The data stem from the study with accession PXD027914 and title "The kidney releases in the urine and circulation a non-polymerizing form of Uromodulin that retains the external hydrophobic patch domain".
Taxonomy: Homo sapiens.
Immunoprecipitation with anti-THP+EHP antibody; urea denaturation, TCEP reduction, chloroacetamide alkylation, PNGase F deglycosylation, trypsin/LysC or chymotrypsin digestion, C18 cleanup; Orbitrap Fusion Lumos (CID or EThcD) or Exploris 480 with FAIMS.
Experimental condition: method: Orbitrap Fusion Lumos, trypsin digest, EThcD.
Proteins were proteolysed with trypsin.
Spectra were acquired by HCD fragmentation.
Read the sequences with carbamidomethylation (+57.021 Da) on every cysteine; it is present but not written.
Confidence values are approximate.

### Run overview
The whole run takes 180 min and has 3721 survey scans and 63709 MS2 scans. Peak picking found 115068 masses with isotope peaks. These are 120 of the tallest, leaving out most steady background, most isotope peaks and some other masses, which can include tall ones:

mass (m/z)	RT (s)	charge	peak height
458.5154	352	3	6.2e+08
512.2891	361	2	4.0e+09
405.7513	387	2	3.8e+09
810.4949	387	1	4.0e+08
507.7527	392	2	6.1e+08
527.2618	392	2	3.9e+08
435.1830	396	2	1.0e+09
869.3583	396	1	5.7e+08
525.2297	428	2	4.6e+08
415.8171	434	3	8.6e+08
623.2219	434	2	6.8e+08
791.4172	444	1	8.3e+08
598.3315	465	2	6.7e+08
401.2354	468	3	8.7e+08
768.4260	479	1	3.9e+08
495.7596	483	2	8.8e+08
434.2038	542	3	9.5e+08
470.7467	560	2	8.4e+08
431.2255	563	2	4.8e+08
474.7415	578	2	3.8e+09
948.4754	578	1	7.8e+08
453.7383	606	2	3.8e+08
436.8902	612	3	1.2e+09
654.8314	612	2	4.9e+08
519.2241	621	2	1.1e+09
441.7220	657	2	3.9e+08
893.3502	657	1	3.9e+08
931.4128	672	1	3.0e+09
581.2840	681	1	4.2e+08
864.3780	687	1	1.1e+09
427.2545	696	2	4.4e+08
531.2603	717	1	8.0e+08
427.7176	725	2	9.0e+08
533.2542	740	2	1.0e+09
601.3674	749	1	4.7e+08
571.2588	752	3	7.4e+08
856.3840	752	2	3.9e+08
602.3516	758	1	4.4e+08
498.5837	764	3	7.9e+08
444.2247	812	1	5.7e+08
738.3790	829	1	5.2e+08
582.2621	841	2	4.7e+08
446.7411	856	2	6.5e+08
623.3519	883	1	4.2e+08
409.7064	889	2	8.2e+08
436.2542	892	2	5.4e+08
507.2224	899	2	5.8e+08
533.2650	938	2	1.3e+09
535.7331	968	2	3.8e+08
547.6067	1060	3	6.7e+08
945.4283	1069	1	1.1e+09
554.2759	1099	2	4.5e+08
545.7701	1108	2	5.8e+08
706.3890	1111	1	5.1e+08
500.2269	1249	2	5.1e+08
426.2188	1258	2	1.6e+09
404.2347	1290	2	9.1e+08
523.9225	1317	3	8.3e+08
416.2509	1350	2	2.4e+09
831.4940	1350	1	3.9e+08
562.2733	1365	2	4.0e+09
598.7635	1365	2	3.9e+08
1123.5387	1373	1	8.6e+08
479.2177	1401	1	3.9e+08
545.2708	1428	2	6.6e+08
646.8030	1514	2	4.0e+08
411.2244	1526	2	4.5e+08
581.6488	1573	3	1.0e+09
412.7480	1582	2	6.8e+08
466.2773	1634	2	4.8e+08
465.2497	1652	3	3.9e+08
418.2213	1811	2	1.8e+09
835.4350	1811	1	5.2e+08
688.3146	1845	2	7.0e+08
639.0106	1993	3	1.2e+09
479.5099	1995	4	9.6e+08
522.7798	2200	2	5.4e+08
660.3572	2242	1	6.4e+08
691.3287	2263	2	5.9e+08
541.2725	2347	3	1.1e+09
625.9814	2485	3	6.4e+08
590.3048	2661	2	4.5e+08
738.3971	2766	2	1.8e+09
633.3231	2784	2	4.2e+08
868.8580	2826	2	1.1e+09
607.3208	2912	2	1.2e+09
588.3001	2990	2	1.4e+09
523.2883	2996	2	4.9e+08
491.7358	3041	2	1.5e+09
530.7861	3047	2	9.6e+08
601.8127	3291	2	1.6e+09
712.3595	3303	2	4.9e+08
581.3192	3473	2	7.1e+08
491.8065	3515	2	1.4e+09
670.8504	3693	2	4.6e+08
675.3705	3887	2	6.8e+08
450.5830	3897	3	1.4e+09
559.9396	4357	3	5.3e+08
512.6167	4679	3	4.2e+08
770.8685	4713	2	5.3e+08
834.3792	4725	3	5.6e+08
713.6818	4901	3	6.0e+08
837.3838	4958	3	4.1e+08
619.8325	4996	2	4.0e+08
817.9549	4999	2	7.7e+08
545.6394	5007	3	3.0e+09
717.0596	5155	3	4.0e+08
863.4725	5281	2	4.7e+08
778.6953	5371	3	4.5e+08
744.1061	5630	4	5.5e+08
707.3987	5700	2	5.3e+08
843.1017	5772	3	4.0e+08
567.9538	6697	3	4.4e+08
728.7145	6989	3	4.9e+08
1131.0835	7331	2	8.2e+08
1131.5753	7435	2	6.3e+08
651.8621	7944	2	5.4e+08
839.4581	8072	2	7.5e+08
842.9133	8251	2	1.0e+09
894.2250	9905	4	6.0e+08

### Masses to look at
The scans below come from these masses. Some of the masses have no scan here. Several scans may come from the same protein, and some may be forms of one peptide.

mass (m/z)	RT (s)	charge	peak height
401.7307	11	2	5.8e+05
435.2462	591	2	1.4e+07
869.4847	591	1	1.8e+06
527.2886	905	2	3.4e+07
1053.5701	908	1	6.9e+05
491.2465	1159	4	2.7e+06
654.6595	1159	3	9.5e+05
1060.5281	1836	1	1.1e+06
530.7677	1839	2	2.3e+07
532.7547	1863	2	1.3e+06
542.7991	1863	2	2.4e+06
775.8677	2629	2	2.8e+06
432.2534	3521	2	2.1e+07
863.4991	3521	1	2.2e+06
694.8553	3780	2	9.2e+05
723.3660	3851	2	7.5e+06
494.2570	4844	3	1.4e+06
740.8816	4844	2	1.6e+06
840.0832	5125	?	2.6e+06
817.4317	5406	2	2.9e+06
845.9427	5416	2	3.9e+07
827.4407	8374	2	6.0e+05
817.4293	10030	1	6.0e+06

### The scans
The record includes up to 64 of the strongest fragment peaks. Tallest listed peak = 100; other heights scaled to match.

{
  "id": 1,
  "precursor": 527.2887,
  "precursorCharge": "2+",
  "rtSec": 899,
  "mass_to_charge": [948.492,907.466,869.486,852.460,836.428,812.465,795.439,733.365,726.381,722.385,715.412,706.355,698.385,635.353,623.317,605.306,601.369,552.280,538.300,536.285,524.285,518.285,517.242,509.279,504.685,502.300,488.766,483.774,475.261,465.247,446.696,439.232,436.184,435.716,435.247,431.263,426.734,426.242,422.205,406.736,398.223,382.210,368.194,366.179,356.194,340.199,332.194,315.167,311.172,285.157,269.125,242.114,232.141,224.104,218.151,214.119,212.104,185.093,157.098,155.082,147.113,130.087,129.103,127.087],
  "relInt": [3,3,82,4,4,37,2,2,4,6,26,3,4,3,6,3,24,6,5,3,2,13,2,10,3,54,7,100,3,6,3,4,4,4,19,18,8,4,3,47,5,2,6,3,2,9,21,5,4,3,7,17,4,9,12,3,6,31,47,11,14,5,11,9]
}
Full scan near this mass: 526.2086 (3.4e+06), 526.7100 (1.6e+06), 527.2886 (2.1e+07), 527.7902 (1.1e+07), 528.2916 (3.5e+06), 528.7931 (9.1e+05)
Fragment assignments:
m/z 147.113: y1
m/z 218.151: y2
m/z 332.194: y3
m/z 431.263: y4
m/z 502.300: y5
m/z 601.369: y6
m/z 715.412: y7
m/z 812.465: y8
m/z 406.736: y8²⁺
m/z 869.486: y9
m/z 435.247: y9²⁺
m/z 483.774: y10²⁺
m/z 185.093: b2
m/z 242.114: b3
m/z 552.280: b6
m/z 623.317: b7
m/z 722.385: b8
m/z 836.428: b9
m/z 907.466: b10
m/z 129.103: y1-H2O
m/z 130.087: y1-NH3
m/z 315.167: y3-NH3
m/z 698.385: y7-NH3
m/z 795.439: y8-NH3
m/z 398.223: y8-NH3²⁺
m/z 852.460: y9-NH3
m/z 426.734: y9-NH3²⁺
m/z 475.261: y10-NH3²⁺
m/z 224.104: b3-H2O
m/z 436.184: b5-NH3
m/z 605.306: b7-H2O
m/z 157.098: a2
m/z 214.119: a3
m/z 524.285: a6
m/z 518.285: parent-H2O²⁺
m/z 127.087: internal PG-CO
m/z 155.082: internal PG
m/z 212.104: internal PN
m/z 269.125: internal GPN
m/z 285.157: internal NVA
m/z 311.172: internal PNV
m/z 356.194: internal AVNA
m/z 366.179: internal PGPN
m/z 368.194: internal GPNV
m/z 382.210: internal PNVA
m/z 465.247: internal PGPNV
m/z 536.285: internal PGPNVA
Rank 1: SPGPNVAVNAK (prob. 99%)

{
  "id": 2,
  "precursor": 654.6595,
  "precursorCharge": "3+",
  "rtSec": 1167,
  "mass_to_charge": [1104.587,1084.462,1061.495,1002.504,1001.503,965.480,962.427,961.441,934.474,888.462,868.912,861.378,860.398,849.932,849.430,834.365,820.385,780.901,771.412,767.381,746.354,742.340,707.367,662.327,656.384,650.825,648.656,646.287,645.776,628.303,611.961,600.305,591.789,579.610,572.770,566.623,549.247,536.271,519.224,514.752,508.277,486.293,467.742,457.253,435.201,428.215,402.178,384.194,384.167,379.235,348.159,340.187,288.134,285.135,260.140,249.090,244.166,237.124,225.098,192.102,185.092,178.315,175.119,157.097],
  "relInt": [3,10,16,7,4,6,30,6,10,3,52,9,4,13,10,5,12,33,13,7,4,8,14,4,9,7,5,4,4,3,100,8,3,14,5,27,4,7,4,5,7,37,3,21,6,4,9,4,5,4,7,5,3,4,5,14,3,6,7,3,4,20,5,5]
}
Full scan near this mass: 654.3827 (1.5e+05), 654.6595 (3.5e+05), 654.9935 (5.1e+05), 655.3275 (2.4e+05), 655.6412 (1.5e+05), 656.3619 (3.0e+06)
Fragment assignments:
m/z 175.119: y1
m/z 457.253: y4
m/z 656.384: y6
m/z 771.412: y7
m/z 934.474: y8
m/z 467.742: y8²⁺
m/z 536.271: y9²⁺
m/z 600.305: y10²⁺
m/z 650.825: y11²⁺
m/z 707.367: y12²⁺
m/z 780.901: y13²⁺
m/z 849.430: y14²⁺
m/z 566.623: y14³⁺
m/z 402.178: b3
m/z 549.247: b4
m/z 662.327: b5
m/z 514.752: b8²⁺
m/z 591.789: y10-NH3²⁺
m/z 384.167: b3-H2O
m/z 237.124: a2
m/z 648.656: parent-H2O³⁺
m/z 849.932: y14²⁺ M+1
Rank 1: YTHFLTQHYDAKPQGR (prob. 99%)

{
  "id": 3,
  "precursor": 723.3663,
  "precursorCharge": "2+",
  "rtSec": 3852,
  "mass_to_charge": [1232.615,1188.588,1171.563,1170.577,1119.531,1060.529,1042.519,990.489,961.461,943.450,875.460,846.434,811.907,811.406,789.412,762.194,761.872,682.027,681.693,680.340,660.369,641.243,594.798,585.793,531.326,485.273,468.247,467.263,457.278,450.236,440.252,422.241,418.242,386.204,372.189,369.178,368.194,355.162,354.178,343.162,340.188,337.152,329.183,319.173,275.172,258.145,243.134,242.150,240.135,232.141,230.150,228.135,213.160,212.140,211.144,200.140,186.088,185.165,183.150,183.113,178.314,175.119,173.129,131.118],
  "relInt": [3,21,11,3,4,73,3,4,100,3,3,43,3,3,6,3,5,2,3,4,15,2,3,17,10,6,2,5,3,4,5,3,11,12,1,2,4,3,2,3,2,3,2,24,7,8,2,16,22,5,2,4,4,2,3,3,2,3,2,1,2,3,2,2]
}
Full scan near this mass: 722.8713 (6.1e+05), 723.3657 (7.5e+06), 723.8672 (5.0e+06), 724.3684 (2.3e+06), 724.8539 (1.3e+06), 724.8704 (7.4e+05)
Fragment assignments:
m/z 175.119: y1
m/z 232.141: y2
m/z 319.173: y3
m/z 418.242: y4
m/z 531.326: y5
m/z 660.369: y6
m/z 789.412: y7
m/z 846.434: y8
m/z 961.461: y9
m/z 1060.529: y10
m/z 1188.588: y11
m/z 594.798: y11²⁺
m/z 258.145: b3
m/z 386.204: b4
m/z 485.273: b5
m/z 943.450: y9-H2O
m/z 1042.519: y10-H2O
m/z 1170.577: y11-H2O
m/z 1171.563: y11-NH3
m/z 585.793: y11-H2O²⁺
m/z 240.135: b3-H2O
m/z 368.194: b4-H2O
m/z 369.178: b4-NH3
m/z 467.263: b5-H2O
m/z 468.247: b5-NH3
m/z 230.150: a3
m/z 457.278: a5
m/z 185.165: internal LV-CO
m/z 200.140: internal QV-CO
m/z 213.160: internal LV
m/z 228.135: internal QV
m/z 242.150: internal IQ
m/z 243.134: internal EL
m/z 329.183: internal SIQ
m/z 343.162: internal QVD
Rank 1: GSIQVDGEELVSGR (prob. 99%)

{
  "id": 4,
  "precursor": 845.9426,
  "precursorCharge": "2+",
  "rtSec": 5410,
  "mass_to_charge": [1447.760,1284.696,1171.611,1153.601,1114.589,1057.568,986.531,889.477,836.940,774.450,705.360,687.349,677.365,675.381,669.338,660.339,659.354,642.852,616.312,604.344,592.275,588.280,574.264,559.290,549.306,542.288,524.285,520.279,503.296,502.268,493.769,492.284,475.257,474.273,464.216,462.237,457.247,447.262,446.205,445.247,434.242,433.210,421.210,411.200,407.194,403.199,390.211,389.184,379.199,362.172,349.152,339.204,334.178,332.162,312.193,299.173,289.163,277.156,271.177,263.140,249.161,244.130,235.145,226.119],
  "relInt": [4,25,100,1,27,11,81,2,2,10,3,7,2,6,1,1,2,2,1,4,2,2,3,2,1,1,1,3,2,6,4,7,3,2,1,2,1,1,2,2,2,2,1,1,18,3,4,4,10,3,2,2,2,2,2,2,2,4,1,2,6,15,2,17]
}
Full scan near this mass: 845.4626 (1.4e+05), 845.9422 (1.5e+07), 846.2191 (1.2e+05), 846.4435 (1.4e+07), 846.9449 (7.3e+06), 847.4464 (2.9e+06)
Fragment assignments:
m/z 289.163: y3
m/z 390.211: y4
m/z 503.296: y5
m/z 604.344: y6
m/z 675.381: y7
m/z 774.450: y8
m/z 889.477: y9
m/z 445.247: y9²⁺
m/z 986.531: y10
m/z 493.769: y10²⁺
m/z 1057.568: y11
m/z 1114.589: y12
m/z 1171.611: y13
m/z 1284.696: y14
m/z 642.852: y14²⁺
m/z 1447.760: y15
m/z 244.130: b3
m/z 407.194: b4
m/z 520.279: b5
m/z 705.360: b8
m/z 1153.601: y13-H2O
m/z 226.119: b3-H2O
m/z 389.184: b4-H2O
m/z 502.268: b5-H2O
m/z 559.290: b6-H2O
m/z 616.312: b7-H2O
m/z 687.349: b8-H2O
m/z 379.199: a4
m/z 492.284: a5
m/z 677.365: a8
m/z 836.940: parent-H2O²⁺
m/z 235.145: internal VY-CO
m/z 249.161: internal YI-CO
m/z 263.140: internal VY
m/z 277.156: internal YI
m/z 299.173: internal IGGA
m/z 334.178: internal YIG
Rank 1: GSVYIGGAPDVATLTGGR (prob. 99%)

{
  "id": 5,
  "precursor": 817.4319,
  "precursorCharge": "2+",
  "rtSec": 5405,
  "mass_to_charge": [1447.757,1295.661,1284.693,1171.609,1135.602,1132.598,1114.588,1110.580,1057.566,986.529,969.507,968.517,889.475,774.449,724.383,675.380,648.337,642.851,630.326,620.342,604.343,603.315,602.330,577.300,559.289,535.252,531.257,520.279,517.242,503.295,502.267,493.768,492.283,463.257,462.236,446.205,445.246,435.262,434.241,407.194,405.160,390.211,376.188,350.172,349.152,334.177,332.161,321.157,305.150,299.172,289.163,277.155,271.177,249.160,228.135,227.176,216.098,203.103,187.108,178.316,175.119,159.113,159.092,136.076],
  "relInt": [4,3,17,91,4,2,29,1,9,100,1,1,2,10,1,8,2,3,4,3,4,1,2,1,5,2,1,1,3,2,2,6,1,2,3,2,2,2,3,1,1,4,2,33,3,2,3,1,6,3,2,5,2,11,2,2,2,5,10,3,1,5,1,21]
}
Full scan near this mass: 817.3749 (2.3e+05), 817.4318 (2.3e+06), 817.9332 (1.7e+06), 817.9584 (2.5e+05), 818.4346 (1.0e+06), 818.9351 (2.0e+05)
Relative to scan 4, the neutral mass is about 57.02 Da lighter. The peaks in common include that scan's y10, y10²⁺, y11, y12, y13, y14, y14²⁺ and y15. Moved by the same mass: that scan's b3 to 187.108 (b2 here), b4 to 350.172 (b3 here), b5 to 463.257 (b4 here), b8 to 648.337 (b7 here).
Fragment assignments:
m/z 175.119: y1
m/z 289.163: y3
m/z 390.211: y4
m/z 503.295: y5
m/z 604.343: y6
m/z 675.380: y7
m/z 774.449: y8
m/z 889.475: y9
m/z 445.246: y9²⁺
m/z 986.529: y10
m/z 493.768: y10²⁺
m/z 1057.566: y11
m/z 1114.588: y12
m/z 1171.609: y13
m/z 1284.693: y14
m/z 642.851: y14²⁺
m/z 1447.757: y15
m/z 724.383: y15²⁺
m/z 187.108: b2
m/z 350.172: b3
m/z 463.257: b4
m/z 520.279: b5
m/z 577.300: b6
m/z 648.337: b7
m/z 968.517: y10-H2O
m/z 969.507: y10-NH3
m/z 332.161: b3-H2O
m/z 502.267: b5-H2O
m/z 559.289: b6-H2O
m/z 630.326: b7-H2O
m/z 159.113: a2
m/z 435.262: a4
m/z 492.283: a5
m/z 620.342: a7
m/z 216.098: internal TGG
m/z 228.135: internal IGG
m/z 249.160: internal YI-CO
m/z 277.155: internal YI
m/z 299.172: internal IGGA
m/z 334.177: internal YIG
m/z 136.076: imm Y
Rank 1: SVYIGGAPDVATLTGGR (prob. 99%)

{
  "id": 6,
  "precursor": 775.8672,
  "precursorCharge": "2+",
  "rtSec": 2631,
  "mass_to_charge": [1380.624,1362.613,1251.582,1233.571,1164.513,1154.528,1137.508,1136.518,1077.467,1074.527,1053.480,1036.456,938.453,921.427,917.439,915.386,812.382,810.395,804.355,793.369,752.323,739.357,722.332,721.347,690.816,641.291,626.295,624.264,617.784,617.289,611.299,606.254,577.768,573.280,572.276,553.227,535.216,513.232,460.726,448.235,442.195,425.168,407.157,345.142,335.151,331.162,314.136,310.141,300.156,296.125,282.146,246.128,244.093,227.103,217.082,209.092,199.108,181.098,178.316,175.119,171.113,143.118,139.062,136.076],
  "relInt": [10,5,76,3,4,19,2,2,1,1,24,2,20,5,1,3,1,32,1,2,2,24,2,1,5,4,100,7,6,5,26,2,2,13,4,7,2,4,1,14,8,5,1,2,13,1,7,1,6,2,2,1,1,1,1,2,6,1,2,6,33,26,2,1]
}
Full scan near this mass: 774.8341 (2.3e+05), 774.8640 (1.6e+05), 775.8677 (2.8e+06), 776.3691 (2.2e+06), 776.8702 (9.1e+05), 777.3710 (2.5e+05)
Fragment assignments:
m/z 175.119: y1
m/z 335.151: y2
m/z 448.235: y3
m/z 611.299: y4
m/z 739.357: y5
m/z 810.395: y6
m/z 938.453: y7
m/z 1053.480: y8
m/z 1154.528: y9
m/z 577.768: y9²⁺
m/z 1251.582: y10
m/z 626.295: y10²⁺
m/z 1380.624: y11
m/z 690.816: y11²⁺
m/z 171.113: b2
m/z 300.156: b3
m/z 812.382: b8
m/z 722.332: y5-NH3
m/z 793.369: y6-NH3
m/z 921.427: y7-NH3
m/z 1036.456: y8-NH3
m/z 1136.518: y9-H2O
m/z 1137.508: y9-NH3
m/z 1233.571: y10-H2O
m/z 617.289: y10-H2O²⁺
m/z 617.784: y10-NH3²⁺
m/z 1362.613: y11-H2O
m/z 282.146: b3-H2O
m/z 143.118: a2
m/z 181.098: internal PT-H2O
m/z 199.108: internal PT
m/z 209.092: internal EP-H2O
m/z 217.082: internal TD
m/z 227.103: internal EP
m/z 244.093: internal DQ
m/z 296.125: internal PTD-H2O
m/z 314.136: internal PTD
m/z 345.142: internal TDQ
m/z 442.195: internal PTDQ
m/z 513.232: internal PTDQA
m/z 641.291: internal PTDQAQ
m/z 136.076: imm Y
Rank 1: AVEPTDQAQYLCR (prob. 99%)

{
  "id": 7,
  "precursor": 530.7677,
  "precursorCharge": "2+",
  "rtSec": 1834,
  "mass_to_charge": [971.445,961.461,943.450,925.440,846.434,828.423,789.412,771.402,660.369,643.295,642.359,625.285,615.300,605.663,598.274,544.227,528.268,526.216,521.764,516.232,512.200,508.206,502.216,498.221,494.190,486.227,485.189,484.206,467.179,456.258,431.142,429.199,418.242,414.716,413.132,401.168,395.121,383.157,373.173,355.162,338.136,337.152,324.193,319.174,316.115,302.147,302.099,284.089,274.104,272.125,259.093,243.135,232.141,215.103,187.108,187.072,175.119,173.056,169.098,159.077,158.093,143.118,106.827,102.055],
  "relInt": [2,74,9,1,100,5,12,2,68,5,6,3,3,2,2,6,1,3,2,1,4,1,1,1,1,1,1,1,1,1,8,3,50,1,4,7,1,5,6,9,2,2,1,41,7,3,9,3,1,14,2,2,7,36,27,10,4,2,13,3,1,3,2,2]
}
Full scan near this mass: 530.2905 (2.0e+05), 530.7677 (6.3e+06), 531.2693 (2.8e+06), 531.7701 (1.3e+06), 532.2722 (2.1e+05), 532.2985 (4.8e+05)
Against scan 3, this peptide measures about 385.20 Da lighter. The peaks in common include that scan's y1, y2, y3, y4, y6, y7, y8 and y9.
Fragment assignments:
m/z 175.119: y1
m/z 232.141: y2
m/z 319.174: y3
m/z 418.242: y4
m/z 660.369: y6
m/z 789.412: y7
m/z 846.434: y8
m/z 961.461: y9
m/z 215.103: b2
m/z 272.125: b3
m/z 401.168: b4
m/z 643.295: b6
m/z 158.093: y1-NH3
m/z 302.147: y3-NH3
m/z 642.359: y6-H2O
m/z 771.402: y7-H2O
m/z 828.423: y8-H2O
m/z 414.716: y8-H2O²⁺
m/z 943.450: y9-H2O
m/z 383.157: b4-H2O
m/z 512.200: b5-H2O
m/z 625.285: b6-H2O
m/z 187.108: a2
m/z 373.173: a4
m/z 615.300: a6
m/z 521.764: parent-H2O²⁺
m/z 159.077: internal GE-CO
m/z 173.056: internal DG
m/z 187.072: internal GE
m/z 243.135: internal EL
m/z 259.093: internal EE
m/z 284.089: internal DGE-H2O
m/z 302.099: internal DGE
m/z 316.115: internal GEE
m/z 429.199: internal GEEL
m/z 431.142: internal DGEE
m/z 102.055: imm E
Rank 1: VDGEELVSGR (prob. 99%)

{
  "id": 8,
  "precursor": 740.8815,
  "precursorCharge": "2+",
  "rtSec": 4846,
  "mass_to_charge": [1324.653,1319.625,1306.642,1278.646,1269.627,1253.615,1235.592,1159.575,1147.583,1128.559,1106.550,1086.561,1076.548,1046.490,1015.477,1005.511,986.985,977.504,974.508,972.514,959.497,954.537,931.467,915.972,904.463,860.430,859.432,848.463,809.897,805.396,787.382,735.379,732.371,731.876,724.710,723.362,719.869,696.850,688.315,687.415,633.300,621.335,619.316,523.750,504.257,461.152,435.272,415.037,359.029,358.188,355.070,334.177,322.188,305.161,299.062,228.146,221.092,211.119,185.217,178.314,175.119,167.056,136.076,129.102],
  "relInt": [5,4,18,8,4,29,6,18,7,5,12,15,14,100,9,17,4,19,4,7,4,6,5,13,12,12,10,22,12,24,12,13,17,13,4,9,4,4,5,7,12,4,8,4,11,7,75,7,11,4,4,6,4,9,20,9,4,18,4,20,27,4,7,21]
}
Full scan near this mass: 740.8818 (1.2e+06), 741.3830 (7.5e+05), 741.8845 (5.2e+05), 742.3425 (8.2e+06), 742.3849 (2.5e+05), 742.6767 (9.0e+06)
Fragment assignments:
m/z 175.119: y1
m/z 322.188: y2
m/z 435.272: y3
m/z 621.335: y5
m/z 735.379: y6
m/z 848.463: y7
m/z 977.504: y8
m/z 1106.550: y9
m/z 1253.615: y10
m/z 228.146: b2
m/z 504.257: b4
m/z 633.300: b5
m/z 860.430: b7
m/z 931.467: b8
m/z 1046.490: b9
m/z 523.750: b9²⁺
m/z 1159.575: b10
m/z 1306.642: b11
m/z 305.161: y2-NH3
m/z 959.497: y8-H2O
m/z 696.850: y11-NH3²⁺
m/z 211.119: b2-NH3
m/z 358.188: b3-NH3
m/z 1278.646: a11
m/z 731.876: parent-H2O²⁺
m/z 732.371: parent-NH3²⁺
Rank 1: ARFEELNADLFR (prob. 99%)

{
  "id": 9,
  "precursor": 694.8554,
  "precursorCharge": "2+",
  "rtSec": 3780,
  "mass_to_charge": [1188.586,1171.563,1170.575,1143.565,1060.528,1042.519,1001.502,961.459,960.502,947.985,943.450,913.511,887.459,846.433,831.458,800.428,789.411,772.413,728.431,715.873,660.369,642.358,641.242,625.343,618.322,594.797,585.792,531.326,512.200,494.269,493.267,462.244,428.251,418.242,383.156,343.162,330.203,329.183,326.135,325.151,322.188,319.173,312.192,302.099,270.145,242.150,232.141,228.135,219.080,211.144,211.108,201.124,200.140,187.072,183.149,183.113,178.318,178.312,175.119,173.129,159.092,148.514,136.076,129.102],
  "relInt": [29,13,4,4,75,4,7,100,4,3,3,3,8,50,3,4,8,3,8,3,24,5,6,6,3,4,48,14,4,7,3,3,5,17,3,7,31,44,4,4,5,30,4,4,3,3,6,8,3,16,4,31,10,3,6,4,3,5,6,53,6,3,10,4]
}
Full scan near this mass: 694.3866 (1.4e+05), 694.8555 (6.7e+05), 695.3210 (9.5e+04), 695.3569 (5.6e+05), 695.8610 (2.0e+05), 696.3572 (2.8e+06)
Against scan 3, this peptide measures about 57.02 Da lighter. Recurring here: that scan's y5, y6, y7, y8, y9, y10, y11 and y11²⁺. Moved by the same mass: scan 3's b3 to 201.124 (b2 here), b4 to 329.183 (b3 here), b5 to 428.251 (b4 here).
Fragment assignments:
m/z 175.119: y1
m/z 232.141: y2
m/z 319.173: y3
m/z 418.242: y4
m/z 531.326: y5
m/z 660.369: y6
m/z 789.411: y7
m/z 846.433: y8
m/z 961.459: y9
m/z 1060.528: y10
m/z 1188.586: y11
m/z 594.797: y11²⁺
m/z 201.124: b2
m/z 329.183: b3
m/z 428.251: b4
m/z 642.358: y6-H2O
m/z 943.450: y9-H2O
m/z 1042.519: y10-H2O
m/z 1170.575: y11-H2O
m/z 1171.563: y11-NH3
m/z 585.792: y11-H2O²⁺
m/z 183.113: b2-H2O
m/z 173.129: a2
m/z 187.072: internal GE
m/z 200.140: internal QV-CO
m/z 228.135: internal QV
m/z 242.150: internal IQ
m/z 302.099: internal DGE
m/z 343.162: internal QVD
Rank 1: SIQVDGEELVSGR (prob. 99%)

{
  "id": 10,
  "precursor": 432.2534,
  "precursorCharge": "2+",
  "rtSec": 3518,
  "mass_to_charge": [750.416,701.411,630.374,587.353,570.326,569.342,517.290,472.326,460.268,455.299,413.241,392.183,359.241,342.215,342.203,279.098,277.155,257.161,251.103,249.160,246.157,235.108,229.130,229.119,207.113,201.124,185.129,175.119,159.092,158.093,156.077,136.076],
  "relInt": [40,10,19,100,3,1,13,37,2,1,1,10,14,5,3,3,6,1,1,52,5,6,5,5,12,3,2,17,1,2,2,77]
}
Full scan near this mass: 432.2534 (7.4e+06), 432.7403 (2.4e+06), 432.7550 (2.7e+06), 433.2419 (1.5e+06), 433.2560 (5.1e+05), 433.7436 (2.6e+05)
Fragment assignments:
m/z 175.119: y1
m/z 472.326: y4
m/z 587.353: y5
m/z 750.416: y6
m/z 277.155: b2
m/z 392.183: b3
m/z 158.093: y1-NH3
m/z 455.299: y4-NH3
m/z 569.342: y5-H2O
m/z 570.326: y5-NH3
m/z 249.160: a2
m/z 185.129: internal AL
m/z 251.103: internal YD-CO
m/z 279.098: internal YD
m/z 413.241: internal DALL
m/z 136.076: imm Y
Rank 1: LYDALLR (prob. 90%); else LYDLALR (prob. 10%)

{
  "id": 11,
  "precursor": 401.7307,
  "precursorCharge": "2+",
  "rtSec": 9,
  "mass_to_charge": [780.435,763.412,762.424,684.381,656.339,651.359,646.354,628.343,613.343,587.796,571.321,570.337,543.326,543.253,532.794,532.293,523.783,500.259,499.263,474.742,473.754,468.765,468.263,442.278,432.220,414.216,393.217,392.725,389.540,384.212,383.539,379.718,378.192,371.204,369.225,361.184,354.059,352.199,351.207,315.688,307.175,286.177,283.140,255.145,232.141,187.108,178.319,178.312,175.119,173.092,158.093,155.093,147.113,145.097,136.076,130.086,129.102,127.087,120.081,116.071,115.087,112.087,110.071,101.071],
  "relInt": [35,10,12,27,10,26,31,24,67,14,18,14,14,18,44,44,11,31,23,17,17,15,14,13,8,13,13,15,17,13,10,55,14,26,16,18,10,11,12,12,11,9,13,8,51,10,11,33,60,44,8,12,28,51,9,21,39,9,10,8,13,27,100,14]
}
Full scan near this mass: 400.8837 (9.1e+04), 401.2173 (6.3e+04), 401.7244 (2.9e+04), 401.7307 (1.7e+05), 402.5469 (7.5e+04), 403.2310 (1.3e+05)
Fragment assignments:
m/z 175.119: y1
m/z 232.141: y2
m/z 361.184: y3
m/z 315.688: y5²⁺
m/z 351.207: y6²⁺
m/z 173.092: b2
m/z 286.177: b3
m/z 442.278: b4
m/z 571.321: b5
m/z 628.343: b6
m/z 158.093: y1-NH3
m/z 500.259: y4-NH3
m/z 613.343: y5-NH3
m/z 307.175: y5-NH3²⁺
m/z 684.381: y6-NH3
m/z 145.097: a2
m/z 543.326: a5
m/z 392.725: parent-H2O²⁺
m/z 393.217: parent-NH3²⁺
m/z 112.087: imm R-NH3
Rank 1: TALREGR (prob. 99%)

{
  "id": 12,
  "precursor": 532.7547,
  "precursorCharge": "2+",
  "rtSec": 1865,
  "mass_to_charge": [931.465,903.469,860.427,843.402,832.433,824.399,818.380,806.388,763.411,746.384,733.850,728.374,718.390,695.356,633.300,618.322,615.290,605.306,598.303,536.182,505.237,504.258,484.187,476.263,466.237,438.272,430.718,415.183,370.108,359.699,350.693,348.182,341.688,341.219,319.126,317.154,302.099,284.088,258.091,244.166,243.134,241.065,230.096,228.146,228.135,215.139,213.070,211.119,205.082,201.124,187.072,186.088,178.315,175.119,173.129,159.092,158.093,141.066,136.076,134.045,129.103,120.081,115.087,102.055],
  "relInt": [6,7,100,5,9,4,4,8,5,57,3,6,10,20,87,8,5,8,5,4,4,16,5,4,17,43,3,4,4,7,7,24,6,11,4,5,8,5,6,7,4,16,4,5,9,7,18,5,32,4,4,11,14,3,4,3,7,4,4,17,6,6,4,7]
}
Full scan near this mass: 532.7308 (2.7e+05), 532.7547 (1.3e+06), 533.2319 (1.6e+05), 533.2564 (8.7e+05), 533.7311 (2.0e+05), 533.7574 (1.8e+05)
Relative to scan 8, this peptide measures about 416.25 Da lighter. Recurring here: scan 8's b2, b4, b5, b7 and b8. Moved by the same mass: scan 8's y5 to 205.082 (y2 here), y6 to 319.126 (y3 here).
Fragment assignments:
m/z 134.045: y1
m/z 205.082: y2
m/z 319.126: y3
m/z 228.146: b2
m/z 504.258: b4
m/z 633.300: b5
m/z 317.154: b5²⁺
m/z 746.384: b6
m/z 860.427: b7
m/z 430.718: b7²⁺
m/z 931.465: b8
m/z 466.237: b8²⁺
m/z 187.072: y2-H2O
m/z 302.099: y3-NH3
m/z 415.183: y4-NH3
m/z 211.119: b2-NH3
m/z 615.290: b5-H2O
m/z 728.374: b6-H2O
m/z 843.402: b7-NH3
m/z 476.263: a4
m/z 605.306: a5
m/z 718.390: a6
m/z 832.433: a7
m/z 903.469: a8
m/z 158.093: internal NA-CO
m/z 186.088: internal NA
m/z 215.139: internal EL-CO
m/z 228.135: internal LN
m/z 243.134: internal EL
m/z 102.055: imm E
m/z 120.081: imm F
Rank 1: ARFEELNAD (prob. 99%)

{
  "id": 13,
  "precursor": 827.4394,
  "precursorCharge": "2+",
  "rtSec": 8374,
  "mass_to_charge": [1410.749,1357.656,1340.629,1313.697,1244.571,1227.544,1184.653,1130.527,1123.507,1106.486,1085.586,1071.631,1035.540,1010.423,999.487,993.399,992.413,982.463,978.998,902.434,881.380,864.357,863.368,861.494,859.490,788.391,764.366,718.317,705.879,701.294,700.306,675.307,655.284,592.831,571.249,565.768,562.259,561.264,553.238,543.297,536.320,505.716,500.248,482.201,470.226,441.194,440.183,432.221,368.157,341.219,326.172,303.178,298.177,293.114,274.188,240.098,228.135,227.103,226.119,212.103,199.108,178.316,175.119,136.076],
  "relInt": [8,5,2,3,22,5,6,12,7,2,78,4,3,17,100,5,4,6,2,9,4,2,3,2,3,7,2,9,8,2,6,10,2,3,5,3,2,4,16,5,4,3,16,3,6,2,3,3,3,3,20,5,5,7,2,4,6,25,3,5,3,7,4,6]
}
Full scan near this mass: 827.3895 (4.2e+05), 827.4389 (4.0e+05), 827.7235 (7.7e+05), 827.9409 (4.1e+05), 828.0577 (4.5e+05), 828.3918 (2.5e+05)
Fragment assignments:
m/z 175.119: y1
m/z 274.188: y2
m/z 859.490: y7
m/z 1085.586: y9
m/z 543.297: y9²⁺
m/z 1184.653: y10
m/z 592.831: y10²⁺
m/z 1313.697: y11
m/z 1410.749: y12
m/z 705.879: y12²⁺
m/z 470.226: b4
m/z 226.119: b2-H2O
m/z 326.172: internal PEV
Rank 1: (carb)-SLPEVPETIELEVR (prob. 90%)

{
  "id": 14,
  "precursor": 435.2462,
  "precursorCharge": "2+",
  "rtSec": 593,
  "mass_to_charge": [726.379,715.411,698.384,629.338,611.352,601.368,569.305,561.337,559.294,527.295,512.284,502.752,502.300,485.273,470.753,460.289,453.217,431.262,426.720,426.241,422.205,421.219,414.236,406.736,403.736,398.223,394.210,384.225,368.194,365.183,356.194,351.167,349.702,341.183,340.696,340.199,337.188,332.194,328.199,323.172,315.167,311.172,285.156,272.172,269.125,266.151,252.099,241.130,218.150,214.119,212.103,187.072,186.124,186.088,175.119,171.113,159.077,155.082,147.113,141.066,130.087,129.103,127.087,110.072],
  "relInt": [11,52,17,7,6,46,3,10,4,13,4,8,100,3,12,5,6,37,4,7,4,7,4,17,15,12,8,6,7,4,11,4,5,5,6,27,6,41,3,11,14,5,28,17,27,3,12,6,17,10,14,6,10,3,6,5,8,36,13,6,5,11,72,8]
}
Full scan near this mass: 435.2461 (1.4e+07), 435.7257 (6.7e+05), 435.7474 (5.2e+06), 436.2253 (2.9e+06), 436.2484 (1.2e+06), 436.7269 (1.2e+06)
Relative to scan 1, the neutral mass is about 184.08 Da lighter. Shared peaks include scan 1's y1, y2, y3, y4, y5, y6, y7 and y8²⁺. Moved by the same mass: that scan's b6 to 368.194 (b4 here).
Fragment assignments:
m/z 147.113: y1
m/z 218.150: y2
m/z 332.194: y3
m/z 431.262: y4
m/z 502.300: y5
m/z 601.368: y6
m/z 715.411: y7
m/z 406.736: y8²⁺
m/z 155.082: b2
m/z 269.125: b3
m/z 368.194: b4
m/z 129.103: y1-H2O
m/z 130.087: y1-NH3
m/z 315.167: y3-NH3
m/z 414.236: y4-NH3
m/z 485.273: y5-NH3
m/z 698.384: y7-NH3
m/z 398.223: y8-NH3²⁺
m/z 252.099: b3-NH3
m/z 351.167: b4-NH3
m/z 421.219: b5-H2O
m/z 422.205: b5-NH3
m/z 127.087: a2
m/z 241.130: a3
m/z 340.199: a4
m/z 426.241: parent-H2O²⁺
m/z 171.113: internal VA
m/z 186.088: internal NA
m/z 186.124: internal NV-CO
m/z 212.103: internal PN
m/z 214.119: internal NV
m/z 285.156: internal NVA
m/z 311.172: internal PNV
m/z 356.194: internal AVNA
m/z 384.225: internal NVAV
Rank 1: GPNVAVNAK (prob. 99%)

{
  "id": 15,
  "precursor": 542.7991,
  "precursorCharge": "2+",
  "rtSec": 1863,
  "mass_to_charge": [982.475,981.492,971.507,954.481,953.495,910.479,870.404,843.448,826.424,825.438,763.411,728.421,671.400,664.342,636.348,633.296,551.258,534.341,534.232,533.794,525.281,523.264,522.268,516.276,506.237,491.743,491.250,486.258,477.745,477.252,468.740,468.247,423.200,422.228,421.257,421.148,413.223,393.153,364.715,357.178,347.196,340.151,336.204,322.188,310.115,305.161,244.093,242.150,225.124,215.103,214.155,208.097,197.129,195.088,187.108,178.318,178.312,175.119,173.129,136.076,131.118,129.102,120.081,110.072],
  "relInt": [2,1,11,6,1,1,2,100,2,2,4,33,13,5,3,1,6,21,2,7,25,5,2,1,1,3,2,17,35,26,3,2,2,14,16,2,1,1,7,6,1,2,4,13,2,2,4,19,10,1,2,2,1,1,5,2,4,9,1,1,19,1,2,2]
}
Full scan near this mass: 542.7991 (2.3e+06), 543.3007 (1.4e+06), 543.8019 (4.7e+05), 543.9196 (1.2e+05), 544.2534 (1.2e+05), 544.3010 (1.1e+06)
Fragment assignments:
m/z 175.119: y1
m/z 322.188: y2
m/z 421.257: y3
m/z 534.341: y4
m/z 671.400: y5
m/z 336.204: y5²⁺
m/z 728.421: y6
m/z 364.715: y6²⁺
m/z 843.448: y7
m/z 422.228: y7²⁺
m/z 971.507: y8
m/z 486.258: y8²⁺
m/z 242.150: b2
m/z 357.178: b3
m/z 551.258: b5
m/z 664.342: b6
m/z 763.411: b7
m/z 910.479: b8
m/z 305.161: y2-NH3
m/z 825.438: y7-H2O
m/z 826.424: y7-NH3
m/z 413.223: y7-H2O²⁺
m/z 953.495: y8-H2O
m/z 954.481: y8-NH3
m/z 477.252: y8-H2O²⁺
m/z 477.745: y8-NH3²⁺
m/z 225.124: b2-NH3
m/z 340.151: b3-NH3
m/z 534.232: b5-NH3
m/z 214.155: a2
m/z 523.264: a5
m/z 636.348: a6
m/z 533.794: parent-H2O²⁺
m/z 195.088: internal GH
m/z 244.093: internal QD
m/z 310.115: internal DGH
m/z 423.200: internal DGHL
m/z 110.072: imm H
m/z 120.081: imm F
Rank 1: LQDGHLVFR (prob. 99%)

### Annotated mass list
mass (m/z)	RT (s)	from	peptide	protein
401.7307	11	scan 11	TALREGR	HSPG2
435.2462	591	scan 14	GPNVAVNAK	HSPG2
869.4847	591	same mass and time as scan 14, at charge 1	GPNVAVNAK	HSPG2
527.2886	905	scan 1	SPGPNVAVNAK	HSPG2
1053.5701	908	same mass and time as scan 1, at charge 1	SPGPNVAVNAK	HSPG2
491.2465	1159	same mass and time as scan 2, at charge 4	YTHFLTQHYDAKPQGR	ANG
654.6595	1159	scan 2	YTHFLTQHYDAKPQGR	ANG
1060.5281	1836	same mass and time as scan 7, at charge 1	VDGEELVSGR	HSPG2
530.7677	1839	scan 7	VDGEELVSGR	HSPG2
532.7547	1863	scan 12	ARFEELNAD	HSPA8 (or a close relative)
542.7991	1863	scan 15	LQDGHLVFR	HSPG2
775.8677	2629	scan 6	AVEPTDQAQYLCR	HSPG2
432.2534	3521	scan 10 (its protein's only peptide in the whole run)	LYDALLR	GYS2 (rests on one peptide)
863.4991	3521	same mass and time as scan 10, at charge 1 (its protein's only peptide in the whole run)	LYDALLR	GYS2 (rests on one peptide)
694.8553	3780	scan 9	SIQVDGEELVSGR	HSPG2
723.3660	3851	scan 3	GSIQVDGEELVSGR	HSPG2
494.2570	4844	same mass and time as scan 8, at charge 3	ARFEELNADLFR	HSPA8 (or a close relative)
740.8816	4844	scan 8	ARFEELNADLFR	HSPA8 (or a close relative)
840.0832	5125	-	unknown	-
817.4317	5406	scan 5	SVYIGGAPDVATLTGGR	HSPG2
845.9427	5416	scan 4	GSVYIGGAPDVATLTGGR	HSPG2
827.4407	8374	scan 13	(carb)-SLPEVPETIELEVR	HSPG2
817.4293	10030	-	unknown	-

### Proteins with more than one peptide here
- Scans 1, 3, 4, 5, 6, 7, 9, 11, 13, 14 and 15: 11 peptides of Basement membrane-specific heparan sulfate proteoglycan core protein (HSPG2, P98160). These scans cover residues 1922-1934, 4222-4235, 4264-4272, 4297-4303 and 4305-4347 of its 4391 residues.
- Scans 8 and 12: 2 peptides of Heat shock cognate 71 kDa protein (HSPA8, P11142). These scans cover residues 300-311 of its 646 residues. Each could also come from a close relative.